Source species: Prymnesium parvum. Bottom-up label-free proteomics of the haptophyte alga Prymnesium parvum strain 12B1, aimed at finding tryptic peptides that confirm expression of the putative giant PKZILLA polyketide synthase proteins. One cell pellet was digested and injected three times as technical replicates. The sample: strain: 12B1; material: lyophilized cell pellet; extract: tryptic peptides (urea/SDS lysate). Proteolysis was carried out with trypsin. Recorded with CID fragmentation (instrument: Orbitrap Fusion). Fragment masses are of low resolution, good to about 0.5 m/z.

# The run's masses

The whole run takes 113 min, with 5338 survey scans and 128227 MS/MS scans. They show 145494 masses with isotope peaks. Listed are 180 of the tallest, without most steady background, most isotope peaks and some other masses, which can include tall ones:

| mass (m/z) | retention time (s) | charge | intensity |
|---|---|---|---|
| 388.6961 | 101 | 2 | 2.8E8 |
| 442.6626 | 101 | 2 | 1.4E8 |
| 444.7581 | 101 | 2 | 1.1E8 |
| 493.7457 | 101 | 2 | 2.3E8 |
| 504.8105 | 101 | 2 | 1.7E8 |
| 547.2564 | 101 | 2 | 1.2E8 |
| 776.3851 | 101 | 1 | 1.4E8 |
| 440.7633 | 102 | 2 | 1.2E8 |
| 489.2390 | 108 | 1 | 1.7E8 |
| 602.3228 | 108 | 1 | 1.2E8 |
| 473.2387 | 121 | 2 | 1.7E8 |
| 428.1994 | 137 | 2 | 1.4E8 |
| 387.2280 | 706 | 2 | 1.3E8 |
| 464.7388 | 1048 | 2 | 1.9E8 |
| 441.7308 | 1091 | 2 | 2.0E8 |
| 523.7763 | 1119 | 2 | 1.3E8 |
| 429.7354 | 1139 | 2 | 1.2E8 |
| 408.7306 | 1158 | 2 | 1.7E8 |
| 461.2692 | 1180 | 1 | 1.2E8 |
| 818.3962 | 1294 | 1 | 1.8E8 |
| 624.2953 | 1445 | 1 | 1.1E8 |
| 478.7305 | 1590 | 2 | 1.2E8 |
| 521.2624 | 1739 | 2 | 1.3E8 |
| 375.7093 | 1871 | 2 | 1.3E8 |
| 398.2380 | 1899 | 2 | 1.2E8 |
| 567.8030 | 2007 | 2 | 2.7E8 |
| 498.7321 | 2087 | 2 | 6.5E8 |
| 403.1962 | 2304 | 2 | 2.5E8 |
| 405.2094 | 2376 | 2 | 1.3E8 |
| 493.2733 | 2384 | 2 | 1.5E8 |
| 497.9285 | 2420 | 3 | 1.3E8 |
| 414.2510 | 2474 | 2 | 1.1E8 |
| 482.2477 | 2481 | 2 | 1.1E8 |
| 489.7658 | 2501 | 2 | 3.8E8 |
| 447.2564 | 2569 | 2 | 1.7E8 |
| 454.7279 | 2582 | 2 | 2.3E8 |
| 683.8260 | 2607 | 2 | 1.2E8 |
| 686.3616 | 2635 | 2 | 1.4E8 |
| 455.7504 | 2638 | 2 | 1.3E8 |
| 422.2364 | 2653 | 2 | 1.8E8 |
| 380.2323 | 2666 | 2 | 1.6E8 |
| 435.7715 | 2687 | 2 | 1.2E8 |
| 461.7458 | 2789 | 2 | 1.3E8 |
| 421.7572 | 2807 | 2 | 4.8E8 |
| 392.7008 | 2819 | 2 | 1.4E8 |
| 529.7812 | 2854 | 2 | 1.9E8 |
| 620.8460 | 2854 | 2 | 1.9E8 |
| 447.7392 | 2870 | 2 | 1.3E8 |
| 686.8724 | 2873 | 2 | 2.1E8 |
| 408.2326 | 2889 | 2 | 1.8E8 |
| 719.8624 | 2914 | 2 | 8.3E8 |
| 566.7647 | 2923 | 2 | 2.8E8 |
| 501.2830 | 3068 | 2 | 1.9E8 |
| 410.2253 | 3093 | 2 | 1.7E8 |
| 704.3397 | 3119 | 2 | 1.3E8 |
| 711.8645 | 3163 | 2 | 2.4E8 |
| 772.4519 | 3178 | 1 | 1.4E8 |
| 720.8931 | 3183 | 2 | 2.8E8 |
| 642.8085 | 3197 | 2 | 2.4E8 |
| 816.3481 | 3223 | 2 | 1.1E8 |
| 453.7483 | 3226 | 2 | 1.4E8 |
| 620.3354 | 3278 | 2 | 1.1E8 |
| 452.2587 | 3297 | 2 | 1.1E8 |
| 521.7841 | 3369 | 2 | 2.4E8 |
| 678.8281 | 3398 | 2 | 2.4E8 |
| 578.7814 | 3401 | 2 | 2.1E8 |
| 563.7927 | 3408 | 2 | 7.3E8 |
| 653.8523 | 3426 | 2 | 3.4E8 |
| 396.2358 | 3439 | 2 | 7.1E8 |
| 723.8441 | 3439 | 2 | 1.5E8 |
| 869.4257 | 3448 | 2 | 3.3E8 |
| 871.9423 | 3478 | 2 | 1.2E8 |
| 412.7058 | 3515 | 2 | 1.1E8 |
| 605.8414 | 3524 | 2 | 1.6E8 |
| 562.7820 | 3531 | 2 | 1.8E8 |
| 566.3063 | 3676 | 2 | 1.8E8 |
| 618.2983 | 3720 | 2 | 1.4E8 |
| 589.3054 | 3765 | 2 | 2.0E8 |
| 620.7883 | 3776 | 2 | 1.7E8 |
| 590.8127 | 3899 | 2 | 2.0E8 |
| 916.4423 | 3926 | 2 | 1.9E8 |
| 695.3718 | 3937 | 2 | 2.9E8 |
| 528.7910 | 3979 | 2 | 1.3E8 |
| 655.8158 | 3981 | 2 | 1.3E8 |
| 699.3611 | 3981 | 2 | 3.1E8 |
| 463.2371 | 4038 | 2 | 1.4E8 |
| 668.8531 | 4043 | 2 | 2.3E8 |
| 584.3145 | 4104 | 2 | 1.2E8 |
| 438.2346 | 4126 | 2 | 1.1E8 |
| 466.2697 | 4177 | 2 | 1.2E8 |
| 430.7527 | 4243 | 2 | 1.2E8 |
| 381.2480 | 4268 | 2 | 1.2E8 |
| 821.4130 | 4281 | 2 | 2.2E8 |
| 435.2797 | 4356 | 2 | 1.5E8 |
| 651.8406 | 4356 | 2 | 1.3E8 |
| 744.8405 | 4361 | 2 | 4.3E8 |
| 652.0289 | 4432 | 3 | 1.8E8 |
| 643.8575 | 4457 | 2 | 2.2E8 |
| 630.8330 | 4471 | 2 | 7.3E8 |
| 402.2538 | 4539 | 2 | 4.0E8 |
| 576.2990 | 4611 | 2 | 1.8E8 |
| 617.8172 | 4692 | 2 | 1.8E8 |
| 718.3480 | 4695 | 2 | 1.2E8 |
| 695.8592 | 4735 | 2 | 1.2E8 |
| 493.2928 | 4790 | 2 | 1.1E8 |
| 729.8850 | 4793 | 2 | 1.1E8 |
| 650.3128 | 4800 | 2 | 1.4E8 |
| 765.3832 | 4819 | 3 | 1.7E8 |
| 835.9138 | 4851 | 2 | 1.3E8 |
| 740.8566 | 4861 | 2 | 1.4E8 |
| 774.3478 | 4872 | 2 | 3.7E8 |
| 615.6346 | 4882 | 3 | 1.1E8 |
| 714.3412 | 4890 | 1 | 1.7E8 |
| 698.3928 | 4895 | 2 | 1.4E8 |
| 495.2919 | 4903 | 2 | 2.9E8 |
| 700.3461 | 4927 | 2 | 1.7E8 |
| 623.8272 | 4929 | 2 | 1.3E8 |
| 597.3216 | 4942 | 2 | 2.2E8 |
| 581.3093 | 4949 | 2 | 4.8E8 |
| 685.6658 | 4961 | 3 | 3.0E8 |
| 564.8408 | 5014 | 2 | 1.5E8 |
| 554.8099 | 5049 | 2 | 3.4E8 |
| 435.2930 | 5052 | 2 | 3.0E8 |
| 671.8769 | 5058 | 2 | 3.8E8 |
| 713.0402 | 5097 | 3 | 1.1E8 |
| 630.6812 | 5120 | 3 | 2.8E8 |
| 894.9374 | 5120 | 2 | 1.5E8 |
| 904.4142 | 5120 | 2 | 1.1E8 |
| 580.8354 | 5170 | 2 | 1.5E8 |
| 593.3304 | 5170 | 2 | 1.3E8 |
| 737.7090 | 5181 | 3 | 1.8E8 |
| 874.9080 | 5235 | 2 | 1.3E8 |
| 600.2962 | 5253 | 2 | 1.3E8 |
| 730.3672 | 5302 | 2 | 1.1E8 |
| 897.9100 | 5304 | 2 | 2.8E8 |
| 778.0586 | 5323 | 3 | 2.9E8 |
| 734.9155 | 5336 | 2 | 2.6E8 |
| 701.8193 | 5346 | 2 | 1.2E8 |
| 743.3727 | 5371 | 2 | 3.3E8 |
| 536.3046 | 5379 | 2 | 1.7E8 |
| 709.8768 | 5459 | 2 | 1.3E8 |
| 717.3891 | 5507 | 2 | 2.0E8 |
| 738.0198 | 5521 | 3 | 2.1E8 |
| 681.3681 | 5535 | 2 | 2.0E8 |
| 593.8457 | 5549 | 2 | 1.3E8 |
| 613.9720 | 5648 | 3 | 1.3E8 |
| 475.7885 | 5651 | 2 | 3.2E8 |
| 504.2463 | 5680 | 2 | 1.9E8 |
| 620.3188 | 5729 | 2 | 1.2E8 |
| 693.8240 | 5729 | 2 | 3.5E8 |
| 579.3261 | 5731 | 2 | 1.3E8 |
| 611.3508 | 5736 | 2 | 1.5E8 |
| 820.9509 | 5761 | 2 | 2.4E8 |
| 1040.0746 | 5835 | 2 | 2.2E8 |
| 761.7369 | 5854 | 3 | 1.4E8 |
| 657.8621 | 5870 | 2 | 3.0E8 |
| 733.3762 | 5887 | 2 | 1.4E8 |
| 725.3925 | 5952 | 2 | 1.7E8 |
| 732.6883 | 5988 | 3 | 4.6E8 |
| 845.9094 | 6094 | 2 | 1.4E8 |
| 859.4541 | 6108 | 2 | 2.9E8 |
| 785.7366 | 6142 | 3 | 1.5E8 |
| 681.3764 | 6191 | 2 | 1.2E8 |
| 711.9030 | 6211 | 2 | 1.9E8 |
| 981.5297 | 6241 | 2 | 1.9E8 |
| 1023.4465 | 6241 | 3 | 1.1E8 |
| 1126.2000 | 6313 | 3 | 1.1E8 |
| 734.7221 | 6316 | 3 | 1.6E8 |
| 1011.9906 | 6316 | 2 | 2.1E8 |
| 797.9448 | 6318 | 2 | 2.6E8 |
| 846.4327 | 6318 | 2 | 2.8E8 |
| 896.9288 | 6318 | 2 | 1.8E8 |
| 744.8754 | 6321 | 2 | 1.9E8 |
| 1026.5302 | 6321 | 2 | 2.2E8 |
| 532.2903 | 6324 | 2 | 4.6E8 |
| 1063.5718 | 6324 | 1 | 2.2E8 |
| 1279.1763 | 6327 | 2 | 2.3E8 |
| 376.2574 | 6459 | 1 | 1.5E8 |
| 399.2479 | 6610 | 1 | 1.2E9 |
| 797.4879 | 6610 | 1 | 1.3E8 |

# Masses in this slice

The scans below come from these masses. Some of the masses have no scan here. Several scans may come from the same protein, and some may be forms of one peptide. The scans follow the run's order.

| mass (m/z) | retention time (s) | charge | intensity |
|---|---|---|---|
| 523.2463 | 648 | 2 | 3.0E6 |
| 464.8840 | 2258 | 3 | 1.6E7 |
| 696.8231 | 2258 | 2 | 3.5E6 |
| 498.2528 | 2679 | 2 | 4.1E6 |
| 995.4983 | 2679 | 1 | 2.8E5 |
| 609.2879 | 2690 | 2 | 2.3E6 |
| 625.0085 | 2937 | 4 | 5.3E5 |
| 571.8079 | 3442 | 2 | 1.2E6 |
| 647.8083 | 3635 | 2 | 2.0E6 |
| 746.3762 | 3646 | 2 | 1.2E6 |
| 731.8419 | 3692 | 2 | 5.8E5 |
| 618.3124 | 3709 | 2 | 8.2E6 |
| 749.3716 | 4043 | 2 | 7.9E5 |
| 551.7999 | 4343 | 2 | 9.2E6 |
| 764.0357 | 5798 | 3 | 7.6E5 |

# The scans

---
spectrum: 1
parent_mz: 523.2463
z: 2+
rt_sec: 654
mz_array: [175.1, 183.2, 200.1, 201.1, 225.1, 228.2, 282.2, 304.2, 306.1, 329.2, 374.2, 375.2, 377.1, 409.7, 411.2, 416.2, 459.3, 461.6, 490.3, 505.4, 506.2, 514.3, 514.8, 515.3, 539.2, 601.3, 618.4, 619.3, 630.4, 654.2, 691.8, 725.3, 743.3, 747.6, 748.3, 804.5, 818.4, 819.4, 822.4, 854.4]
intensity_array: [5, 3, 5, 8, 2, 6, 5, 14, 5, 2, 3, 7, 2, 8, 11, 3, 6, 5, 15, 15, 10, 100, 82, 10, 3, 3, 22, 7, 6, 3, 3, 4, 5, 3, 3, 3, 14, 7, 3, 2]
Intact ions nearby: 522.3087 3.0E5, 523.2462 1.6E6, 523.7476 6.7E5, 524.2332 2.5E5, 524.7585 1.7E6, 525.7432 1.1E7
Annotated peaks:
175.1  y1 +R
304.2  y2 +E
375.2  y3 +A
490.3  y4 +D
618.4  y5 +Q
374.2  y6++ +E
818.4  y7 +A
409.7  y7++
459.3  y8++ +V
228.2  b2 +QV
601.3  y5-NH3
282.2  b3-NH3
411.2  b4-NH3
539.2  b5-NH3
654.2  b6-NH3
725.3  b7-NH3
854.4  b8-NH3
200.1  a2
514.3  precursor-H2O++
619.3  y5 iso1
819.4  y7 iso1
Interpretation: QVAEQDAER, probability 0.99
From: Prohibitin (AB1Y20_019084, A0AB34JQD1)

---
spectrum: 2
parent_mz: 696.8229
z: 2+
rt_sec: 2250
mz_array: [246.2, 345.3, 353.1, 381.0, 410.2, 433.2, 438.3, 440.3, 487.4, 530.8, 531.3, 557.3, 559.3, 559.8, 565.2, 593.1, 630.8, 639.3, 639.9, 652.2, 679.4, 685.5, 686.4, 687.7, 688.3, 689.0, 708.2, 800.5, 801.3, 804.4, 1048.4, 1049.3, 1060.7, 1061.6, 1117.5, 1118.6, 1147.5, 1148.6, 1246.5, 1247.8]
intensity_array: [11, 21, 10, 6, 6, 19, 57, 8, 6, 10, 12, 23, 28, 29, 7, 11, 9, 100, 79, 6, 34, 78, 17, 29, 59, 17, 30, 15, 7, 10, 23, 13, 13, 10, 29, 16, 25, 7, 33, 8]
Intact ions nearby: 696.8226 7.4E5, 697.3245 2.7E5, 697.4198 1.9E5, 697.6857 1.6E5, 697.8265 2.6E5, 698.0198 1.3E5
Annotated peaks:
246.2  y2 +VK
345.3  y3 +V
557.3  y5 +PD
685.5  y6 +K
800.5  y7 +D
1060.7  y9 +PY
530.8  y9++
1117.5  y10 +G
559.8  y10++
639.3  y11++ +C(cam)
593.1  b5
708.2  b6 +D
1048.4  b9 +KPD
1147.5  b10 +V
1246.5  b11 +V
565.2  a5
687.7  precursor-H2O++
686.4  y6 iso1
1049.3  b9 iso1
1061.6  y9 iso1
1118.6  y10 iso1
1148.6  b10 iso1
Interpretation: DC(cam)GPYDKPDVVK, probability 0.99
From: 40S ribosomal protein S15 (AB1Y20_017524, A0AB34JMX0)

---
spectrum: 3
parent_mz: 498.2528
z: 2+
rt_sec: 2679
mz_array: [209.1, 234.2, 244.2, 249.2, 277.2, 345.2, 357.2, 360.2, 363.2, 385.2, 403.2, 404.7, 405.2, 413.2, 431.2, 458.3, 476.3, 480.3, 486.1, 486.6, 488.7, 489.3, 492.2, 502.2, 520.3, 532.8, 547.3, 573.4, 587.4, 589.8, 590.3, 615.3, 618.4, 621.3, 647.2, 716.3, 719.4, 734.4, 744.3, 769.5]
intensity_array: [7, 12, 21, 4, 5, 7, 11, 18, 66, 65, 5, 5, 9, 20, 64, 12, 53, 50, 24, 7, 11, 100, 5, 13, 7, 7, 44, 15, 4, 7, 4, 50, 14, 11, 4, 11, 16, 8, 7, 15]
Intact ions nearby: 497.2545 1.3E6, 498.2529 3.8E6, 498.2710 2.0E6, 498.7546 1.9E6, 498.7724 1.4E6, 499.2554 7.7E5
Annotated peaks:
234.2  y2 +SK
363.2  y3 +E
476.3  y4 +I
547.3  y5 +A
618.4  y6 +A
719.4  y7 +T
277.2  b2 +EF
520.3  b5 +TAA
345.2  y3-H2O
458.3  y4-H2O
360.2  b3-H2O
431.2  b4-H2O
502.2  b5-H2O
615.3  b6-H2O
744.3  b7-H2O
249.2  a2
492.2  a5
734.4  a7
489.3  precursor-H2O++
Interpretation: EFTAAIESK, probability 0.99
From: Prohibitin (AB1Y20_019084, A0AB34JQD1)

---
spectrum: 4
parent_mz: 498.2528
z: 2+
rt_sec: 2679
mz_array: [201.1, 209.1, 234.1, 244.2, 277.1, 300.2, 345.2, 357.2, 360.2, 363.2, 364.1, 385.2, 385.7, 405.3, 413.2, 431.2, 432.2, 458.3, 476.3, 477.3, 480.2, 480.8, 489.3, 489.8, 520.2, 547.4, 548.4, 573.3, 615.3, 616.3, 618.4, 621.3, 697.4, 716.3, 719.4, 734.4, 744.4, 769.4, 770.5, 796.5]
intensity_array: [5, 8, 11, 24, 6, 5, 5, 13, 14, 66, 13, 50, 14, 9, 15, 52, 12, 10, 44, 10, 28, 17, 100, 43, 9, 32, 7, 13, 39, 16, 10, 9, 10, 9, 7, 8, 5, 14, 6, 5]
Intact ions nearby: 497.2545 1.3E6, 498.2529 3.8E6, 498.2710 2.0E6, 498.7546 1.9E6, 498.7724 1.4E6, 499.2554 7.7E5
Same precursor as scan 3 and at about the same time. Recurring here: that scan's b2, b5, y2, y3, y4, y5, y6 and y7.
Annotated peaks:
234.1  y2 +SK
363.2  y3 +E
476.3  y4 +I
547.4  y5 +A
618.4  y6 +A
719.4  y7 +T
277.1  b2 +EF
520.2  b5 +TAA
345.2  y3-H2O
458.3  y4-H2O
360.2  b3-H2O
431.2  b4-H2O
615.3  b6-H2O
744.4  b7-H2O
734.4  a7
489.3  precursor-H2O++
364.1  y3 iso1
432.2  b4-H2O iso1
477.3  y4 iso1
548.4  y5 iso1
616.3  b6-H2O iso1
Interpretation: EFTAAIESK, probability 0.99
From: Prohibitin (AB1Y20_019084, A0AB34JQD1)

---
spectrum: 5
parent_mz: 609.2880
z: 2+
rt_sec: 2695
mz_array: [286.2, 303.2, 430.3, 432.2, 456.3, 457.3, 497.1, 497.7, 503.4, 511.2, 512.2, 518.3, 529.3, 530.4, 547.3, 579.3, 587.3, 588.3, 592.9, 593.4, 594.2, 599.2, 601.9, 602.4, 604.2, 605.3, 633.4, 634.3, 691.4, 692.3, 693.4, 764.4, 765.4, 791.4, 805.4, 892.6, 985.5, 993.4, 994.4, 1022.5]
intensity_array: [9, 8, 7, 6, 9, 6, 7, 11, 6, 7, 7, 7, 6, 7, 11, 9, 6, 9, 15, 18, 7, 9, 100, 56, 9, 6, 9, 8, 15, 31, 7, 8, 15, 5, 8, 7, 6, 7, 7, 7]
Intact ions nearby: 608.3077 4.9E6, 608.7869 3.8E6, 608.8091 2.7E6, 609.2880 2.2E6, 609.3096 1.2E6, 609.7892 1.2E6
Annotated peaks: nothing assigned
Interpretation: none found

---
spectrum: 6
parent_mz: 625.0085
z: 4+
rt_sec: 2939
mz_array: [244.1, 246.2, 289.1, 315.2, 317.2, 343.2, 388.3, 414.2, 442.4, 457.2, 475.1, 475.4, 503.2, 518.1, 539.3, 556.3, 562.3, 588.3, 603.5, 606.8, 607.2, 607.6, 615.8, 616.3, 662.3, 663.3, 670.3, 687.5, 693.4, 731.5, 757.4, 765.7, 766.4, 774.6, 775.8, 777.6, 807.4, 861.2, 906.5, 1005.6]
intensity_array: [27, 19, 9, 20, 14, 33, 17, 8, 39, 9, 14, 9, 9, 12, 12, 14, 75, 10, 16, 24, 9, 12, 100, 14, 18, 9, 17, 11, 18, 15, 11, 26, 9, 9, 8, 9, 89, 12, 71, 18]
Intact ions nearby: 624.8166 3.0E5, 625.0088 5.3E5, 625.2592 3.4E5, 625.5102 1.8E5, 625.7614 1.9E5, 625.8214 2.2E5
Annotated peaks: nothing assigned
Interpretation: not identified

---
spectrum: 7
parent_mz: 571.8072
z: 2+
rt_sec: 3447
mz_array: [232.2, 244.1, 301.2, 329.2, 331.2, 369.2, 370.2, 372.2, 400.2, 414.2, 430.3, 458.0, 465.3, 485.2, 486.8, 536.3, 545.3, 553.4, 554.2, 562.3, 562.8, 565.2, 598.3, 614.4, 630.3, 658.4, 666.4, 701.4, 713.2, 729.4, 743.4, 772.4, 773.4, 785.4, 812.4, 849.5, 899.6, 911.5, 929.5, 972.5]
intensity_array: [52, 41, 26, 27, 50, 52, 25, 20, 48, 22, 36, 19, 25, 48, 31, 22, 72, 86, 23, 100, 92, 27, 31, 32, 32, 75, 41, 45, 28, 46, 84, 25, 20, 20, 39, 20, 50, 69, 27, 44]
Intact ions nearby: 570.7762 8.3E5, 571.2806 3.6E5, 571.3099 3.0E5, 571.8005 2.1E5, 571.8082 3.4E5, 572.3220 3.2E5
Annotated peaks:
232.2  y2 +GR
331.2  y3 +V
430.3  y4 +V
545.3  y5 +D
658.4  y6 +I
729.4  y7 +A
972.5  y9 +DQ
486.8  y9++
536.3  y10++ +V
414.2  b4
485.2  b5 +A
598.3  b6 +I
713.2  b7 +D
812.4  b8 +V
911.5  b9 +V
562.8  precursor-H2O++
Interpretation: AVDQAIDVVGR, probability 0.99
From: WD repeat-containing protein 19 (AB1Y20_000539, A0AB34K5M1)

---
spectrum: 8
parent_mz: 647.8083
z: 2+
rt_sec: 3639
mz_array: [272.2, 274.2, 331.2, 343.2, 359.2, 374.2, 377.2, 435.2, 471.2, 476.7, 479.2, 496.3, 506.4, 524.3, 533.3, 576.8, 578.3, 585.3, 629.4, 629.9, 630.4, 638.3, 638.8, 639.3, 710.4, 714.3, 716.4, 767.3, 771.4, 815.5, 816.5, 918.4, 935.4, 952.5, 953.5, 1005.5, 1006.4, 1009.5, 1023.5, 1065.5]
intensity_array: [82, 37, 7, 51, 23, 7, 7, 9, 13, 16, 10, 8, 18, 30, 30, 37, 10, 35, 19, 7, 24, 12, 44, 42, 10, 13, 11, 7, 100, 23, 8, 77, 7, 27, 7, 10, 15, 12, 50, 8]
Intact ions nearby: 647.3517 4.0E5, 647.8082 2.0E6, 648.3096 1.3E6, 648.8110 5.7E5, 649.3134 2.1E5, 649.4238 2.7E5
Annotated peaks:
272.2  y2 +PR
343.2  y3 +A
471.2  y4 +Q
585.3  y5 +N
714.3  y6 +E
771.4  y7 +G
918.4  y8 +F
1065.5  y9 +F
533.3  y9++
576.8  y10++ +S
377.2  b4
524.3  b5 +F
710.4  b7 +GE
952.5  b9 +NQ
1023.5  b10 +A
359.2  b4-H2O
506.4  b5-H2O
935.4  b9-NH3
1005.5  b10-H2O
1006.4  b10-NH3
496.3  a5
638.8  precursor-H2O++
953.5  b9 iso1
Interpretation: AASFFGENQAPR, probability 0.99
From: Calmodulin (AB1Y20_021882, A0AB34JEC8)

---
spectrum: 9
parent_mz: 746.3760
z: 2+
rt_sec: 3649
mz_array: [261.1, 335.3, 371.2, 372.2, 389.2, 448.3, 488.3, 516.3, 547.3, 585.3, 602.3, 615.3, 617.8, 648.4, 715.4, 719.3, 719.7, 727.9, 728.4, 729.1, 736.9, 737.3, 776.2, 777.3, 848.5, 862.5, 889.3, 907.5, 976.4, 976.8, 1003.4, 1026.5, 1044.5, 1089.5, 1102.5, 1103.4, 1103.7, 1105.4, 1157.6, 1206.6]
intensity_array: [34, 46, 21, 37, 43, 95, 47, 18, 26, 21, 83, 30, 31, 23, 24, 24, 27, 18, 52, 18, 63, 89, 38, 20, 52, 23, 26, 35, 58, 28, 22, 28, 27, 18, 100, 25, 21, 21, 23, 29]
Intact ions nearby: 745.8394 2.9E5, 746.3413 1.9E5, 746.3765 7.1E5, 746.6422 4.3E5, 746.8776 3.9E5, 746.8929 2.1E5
Annotated peaks:
335.3  y3 +TSK
448.3  y4 +L
547.3  y5 +V
648.4  y6 +T
719.3  y7 +A
848.5  y8 +E
976.4  y9 +Q
1105.4  y10 +E
1206.6  y11 +T
516.3  b5
1044.5  b10
1157.6  b11 +L
1026.5  b10-H2O
737.3  precursor-H2O++
Interpretation: ADVTEQEATVLTSK, probability 0.99
From: Copper transporter (AB1Y20_010997, A0AB34ILN1)

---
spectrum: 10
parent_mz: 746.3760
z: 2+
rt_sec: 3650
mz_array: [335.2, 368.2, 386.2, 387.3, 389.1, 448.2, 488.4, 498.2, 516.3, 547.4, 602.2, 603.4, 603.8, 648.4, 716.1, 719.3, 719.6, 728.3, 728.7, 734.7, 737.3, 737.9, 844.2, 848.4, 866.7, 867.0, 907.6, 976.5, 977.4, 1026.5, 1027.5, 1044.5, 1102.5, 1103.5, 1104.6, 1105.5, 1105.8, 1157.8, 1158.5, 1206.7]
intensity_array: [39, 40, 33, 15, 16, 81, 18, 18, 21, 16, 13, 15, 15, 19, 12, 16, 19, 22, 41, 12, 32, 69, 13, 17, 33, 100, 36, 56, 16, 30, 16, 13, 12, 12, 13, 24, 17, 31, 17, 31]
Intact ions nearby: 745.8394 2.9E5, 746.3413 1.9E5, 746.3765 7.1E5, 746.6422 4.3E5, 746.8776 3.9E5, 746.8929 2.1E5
Same precursor as scan 9 and at about the same time. Shared peaks include scan 9's y4, y5, y6, y7, y8, y9, y10 and y11.
Annotated peaks:
335.2  y3 +TSK
448.2  y4 +L
547.4  y5 +V
648.4  y6 +T
719.6  y7 +A
848.4  y8 +E
976.5  y9 +Q
1105.5  y10 +E
1206.7  y11 +T
603.8  y11++
516.3  b5
844.2  b8 +QEA
1044.5  b10 +TV
1157.8  b11 +L
498.2  b5-H2O
1026.5  b10-H2O
488.4  a5
737.3  precursor-H2O++
977.4  y9 iso1
Interpretation: ADVTEQEATVLTSK, probability 0.99
From: Copper transporter (AB1Y20_010997, A0AB34ILN1)

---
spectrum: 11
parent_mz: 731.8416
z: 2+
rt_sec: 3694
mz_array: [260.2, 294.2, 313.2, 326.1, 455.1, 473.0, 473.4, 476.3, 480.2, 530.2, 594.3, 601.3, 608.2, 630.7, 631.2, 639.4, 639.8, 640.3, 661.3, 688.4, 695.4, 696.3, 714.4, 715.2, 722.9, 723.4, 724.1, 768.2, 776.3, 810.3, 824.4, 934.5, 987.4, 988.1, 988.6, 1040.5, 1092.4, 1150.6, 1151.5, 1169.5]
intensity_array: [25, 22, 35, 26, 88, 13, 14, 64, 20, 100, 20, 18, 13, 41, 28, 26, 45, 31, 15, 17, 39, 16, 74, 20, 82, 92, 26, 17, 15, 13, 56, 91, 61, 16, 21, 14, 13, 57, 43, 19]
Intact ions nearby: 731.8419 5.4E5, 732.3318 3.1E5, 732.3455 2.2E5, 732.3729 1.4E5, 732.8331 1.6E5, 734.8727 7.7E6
Annotated peaks:
294.2  y2 +FK
480.2  y4 +GE
594.3  y5 +N
695.4  y6 +T
824.4  y7 +E
987.4  y8 +Y
1150.6  y9 +Y
639.8  y10++ +Q
313.2  b3 +IAQ
476.3  b4 +Y
639.4  b5 +Y
768.2  b6 +E
1040.5  b9 +TNG
1169.5  b10 +E
722.9  precursor-H2O++
696.3  y6 iso1
1151.5  y9 iso1
Interpretation: IAQYYETNGEFK, probability 0.99
From: WD repeat-containing protein 19 (AB1Y20_000539, A0AB34K5M1)

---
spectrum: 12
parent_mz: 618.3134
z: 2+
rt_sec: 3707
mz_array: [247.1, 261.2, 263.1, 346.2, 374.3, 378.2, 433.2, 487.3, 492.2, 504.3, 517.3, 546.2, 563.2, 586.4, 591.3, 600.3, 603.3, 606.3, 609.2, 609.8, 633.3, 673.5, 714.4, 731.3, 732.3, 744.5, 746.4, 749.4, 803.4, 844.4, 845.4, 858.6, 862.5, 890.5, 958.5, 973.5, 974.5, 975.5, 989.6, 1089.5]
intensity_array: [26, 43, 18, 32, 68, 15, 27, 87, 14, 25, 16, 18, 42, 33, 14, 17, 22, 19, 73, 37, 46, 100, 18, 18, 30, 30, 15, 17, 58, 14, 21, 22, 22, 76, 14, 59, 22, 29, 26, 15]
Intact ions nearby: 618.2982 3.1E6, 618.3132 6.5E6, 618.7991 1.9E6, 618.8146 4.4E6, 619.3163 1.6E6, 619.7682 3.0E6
Annotated peaks:
744.5  y7
845.4  y8 +T
973.5  y9 +K
487.3  y9++
263.1  b2 +FD
492.2  b4 +KT
591.3  b5 +V
1089.5  b10
374.3  b3-NH3
609.2  precursor-H2O++
974.5  y9 iso1
Interpretation: FDKTVANEPSK, probability 0.75 or something else, probability 0.25
From: Ribosome biogenesis regulatory protein (AB1Y20_000017, A0AB34K568), if the peptide is right

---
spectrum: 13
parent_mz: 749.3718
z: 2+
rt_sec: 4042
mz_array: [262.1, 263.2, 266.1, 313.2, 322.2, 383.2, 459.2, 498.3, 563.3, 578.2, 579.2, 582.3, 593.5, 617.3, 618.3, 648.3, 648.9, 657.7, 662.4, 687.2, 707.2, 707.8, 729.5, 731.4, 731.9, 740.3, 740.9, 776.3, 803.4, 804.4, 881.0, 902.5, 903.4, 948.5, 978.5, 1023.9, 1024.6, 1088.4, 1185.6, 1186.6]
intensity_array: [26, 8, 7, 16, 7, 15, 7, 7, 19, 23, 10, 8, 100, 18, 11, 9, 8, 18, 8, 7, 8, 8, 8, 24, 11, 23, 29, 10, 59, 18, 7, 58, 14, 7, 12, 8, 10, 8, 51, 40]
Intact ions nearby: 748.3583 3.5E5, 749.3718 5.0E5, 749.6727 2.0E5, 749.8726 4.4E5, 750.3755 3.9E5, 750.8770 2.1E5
Annotated peaks:
322.2  y2 +FR
459.2  y3 +H
617.3  y5 +GT
803.4  y7 +GE
902.5  y8 +V
1185.6  y11 +PSV
593.5  y11++
657.7  y12++ +Q
707.2  y13++ +V
313.2  b3 +(fo)-GVQ
662.4  b13++
729.5  y6-NH3
648.3  y12-H2O++
578.2  b6-H2O
740.3  precursor-H2O++
579.2  b6-H2O iso1
804.4  y7 iso1
903.4  y8 iso1
1186.6  y11 iso1
Interpretation: (fo)-GVQPSVVGEGTHFR, probability 0.85 or something else, probability 0.15
From: Prohibitin (AB1Y20_019084, A0AB34JQD1)

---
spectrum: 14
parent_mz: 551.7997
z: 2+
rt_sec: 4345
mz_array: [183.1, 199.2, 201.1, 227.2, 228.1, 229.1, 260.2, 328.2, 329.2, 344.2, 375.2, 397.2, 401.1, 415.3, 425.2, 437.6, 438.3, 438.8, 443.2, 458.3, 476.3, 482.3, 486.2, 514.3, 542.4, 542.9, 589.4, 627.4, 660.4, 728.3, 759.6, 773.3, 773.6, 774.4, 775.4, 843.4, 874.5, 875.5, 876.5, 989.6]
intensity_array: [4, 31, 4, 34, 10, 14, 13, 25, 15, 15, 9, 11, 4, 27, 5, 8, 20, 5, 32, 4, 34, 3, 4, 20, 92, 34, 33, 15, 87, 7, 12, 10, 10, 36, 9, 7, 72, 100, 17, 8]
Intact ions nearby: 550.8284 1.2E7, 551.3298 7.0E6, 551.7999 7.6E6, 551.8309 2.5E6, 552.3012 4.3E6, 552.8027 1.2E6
Annotated peaks:
260.2  y2 +LK
375.2  y3 +D
476.3  y4 +T
589.4  y5 +I
660.4  y6 +A
759.6  y7 +V
874.5  y8 +D
437.6  y8++
989.6  y9 +D
229.1  b2 +LD
344.2  b3 +D
443.2  b4 +V
514.3  b5 +A
627.4  b6 +I
728.3  b7 +T
843.4  b8 +D
458.3  y4-H2O
425.2  b4-H2O
201.1  a2
415.3  a4
542.4  precursor-H2O++
Interpretation: LDDVAITDLK, probability 0.99
From: Prohibitin (AB1Y20_019084, A0AB34JQD1)

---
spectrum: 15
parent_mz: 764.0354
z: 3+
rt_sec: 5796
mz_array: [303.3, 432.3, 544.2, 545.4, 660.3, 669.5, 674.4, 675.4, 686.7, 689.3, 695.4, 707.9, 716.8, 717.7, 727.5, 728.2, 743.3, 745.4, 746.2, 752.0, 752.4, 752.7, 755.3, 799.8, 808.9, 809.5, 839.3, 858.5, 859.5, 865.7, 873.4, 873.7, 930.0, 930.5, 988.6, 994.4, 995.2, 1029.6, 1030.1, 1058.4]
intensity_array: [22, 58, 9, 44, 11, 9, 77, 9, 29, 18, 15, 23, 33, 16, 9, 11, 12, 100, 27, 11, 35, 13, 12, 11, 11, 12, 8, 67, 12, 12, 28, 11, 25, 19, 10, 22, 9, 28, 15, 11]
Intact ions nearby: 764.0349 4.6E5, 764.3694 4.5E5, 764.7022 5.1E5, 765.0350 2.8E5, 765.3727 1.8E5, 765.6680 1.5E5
Annotated peaks:
303.3  y2 +QR
432.3  y3 +E
545.4  y4 +L
674.4  y5 +E
745.4  y6 +A
858.5  y7 +L
1029.6  y17++
660.3  b11++
716.8  b12++ +L
808.9  b14++ +LA
873.4  b15++ +E
930.0  b16++ +L
994.4  b17++ +E
1058.4  b18++ +Q
669.5  b6-NH3
707.9  b12-H2O++
675.4  y5 iso1
746.2  y6 iso1
859.5  y7 iso1
Interpretation: MTPLKDC(cam)TDEQLLAELEQR, probability 0.99
From: Calmodulin (AB1Y20_021882, A0AB34JEC8)

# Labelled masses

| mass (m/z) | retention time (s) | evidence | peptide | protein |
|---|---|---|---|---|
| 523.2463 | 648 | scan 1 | QVAEQDAER | Prohibitin (A0AB34JQD1) |
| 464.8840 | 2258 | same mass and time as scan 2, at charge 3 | DC(cam)GPYDKPDVVK | 40S ribosomal protein S15 (A0AB34JMX0) |
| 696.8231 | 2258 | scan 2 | DC(cam)GPYDKPDVVK | 40S ribosomal protein S15 (A0AB34JMX0) |
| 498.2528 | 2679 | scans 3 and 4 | EFTAAIESK | Prohibitin (A0AB34JQD1) |
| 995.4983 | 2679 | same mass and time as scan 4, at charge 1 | EFTAAIESK | Prohibitin (A0AB34JQD1) |
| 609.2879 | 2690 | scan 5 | not assigned | - |
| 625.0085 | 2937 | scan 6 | not assigned | - |
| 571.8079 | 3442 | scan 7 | AVDQAIDVVGR | WD repeat-containing protein 19 (A0AB34K5M1) |
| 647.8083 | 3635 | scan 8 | AASFFGENQAPR | Calmodulin (A0AB34JEC8) |
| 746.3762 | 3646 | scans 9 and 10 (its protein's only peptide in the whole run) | ADVTEQEATVLTSK | Copper transporter (A0AB34ILN1) (rests on one peptide) |
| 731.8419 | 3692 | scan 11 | IAQYYETNGEFK | WD repeat-containing protein 19 (A0AB34K5M1) |
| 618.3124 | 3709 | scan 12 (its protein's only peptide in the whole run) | FDKTVANEPSK (uncertain) | Ribosome biogenesis regulatory protein (A0AB34K568), if the peptide is right (rests on one peptide) |
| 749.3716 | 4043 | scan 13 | (fo)-GVQPSVVGEGTHFR | Prohibitin (A0AB34JQD1) |
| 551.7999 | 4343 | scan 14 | LDDVAITDLK | Prohibitin (A0AB34JQD1) |
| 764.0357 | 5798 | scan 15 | MTPLKDC(cam)TDEQLLAELEQR | Calmodulin (A0AB34JEC8) |

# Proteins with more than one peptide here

- Scans 1, 3, 4, 13 and 14: 4 peptides of Prohibitin (AB1Y20_019084, A0AB34JQD1). These scans cover residues 45-58, 166-175 and 179-196 of its 276 residues.
- Scans 7 and 11: 2 peptides of WD repeat-containing protein 19 (AB1Y20_000539, A0AB34K5M1). These scans cover residues 1032-1043 and 1069-1079 of its 1367 residues.
- Scans 8 and 15: 2 peptides of Calmodulin (AB1Y20_021882, A0AB34JEC8). These scans cover residues 47-58 and 80-98 of its 652 residues.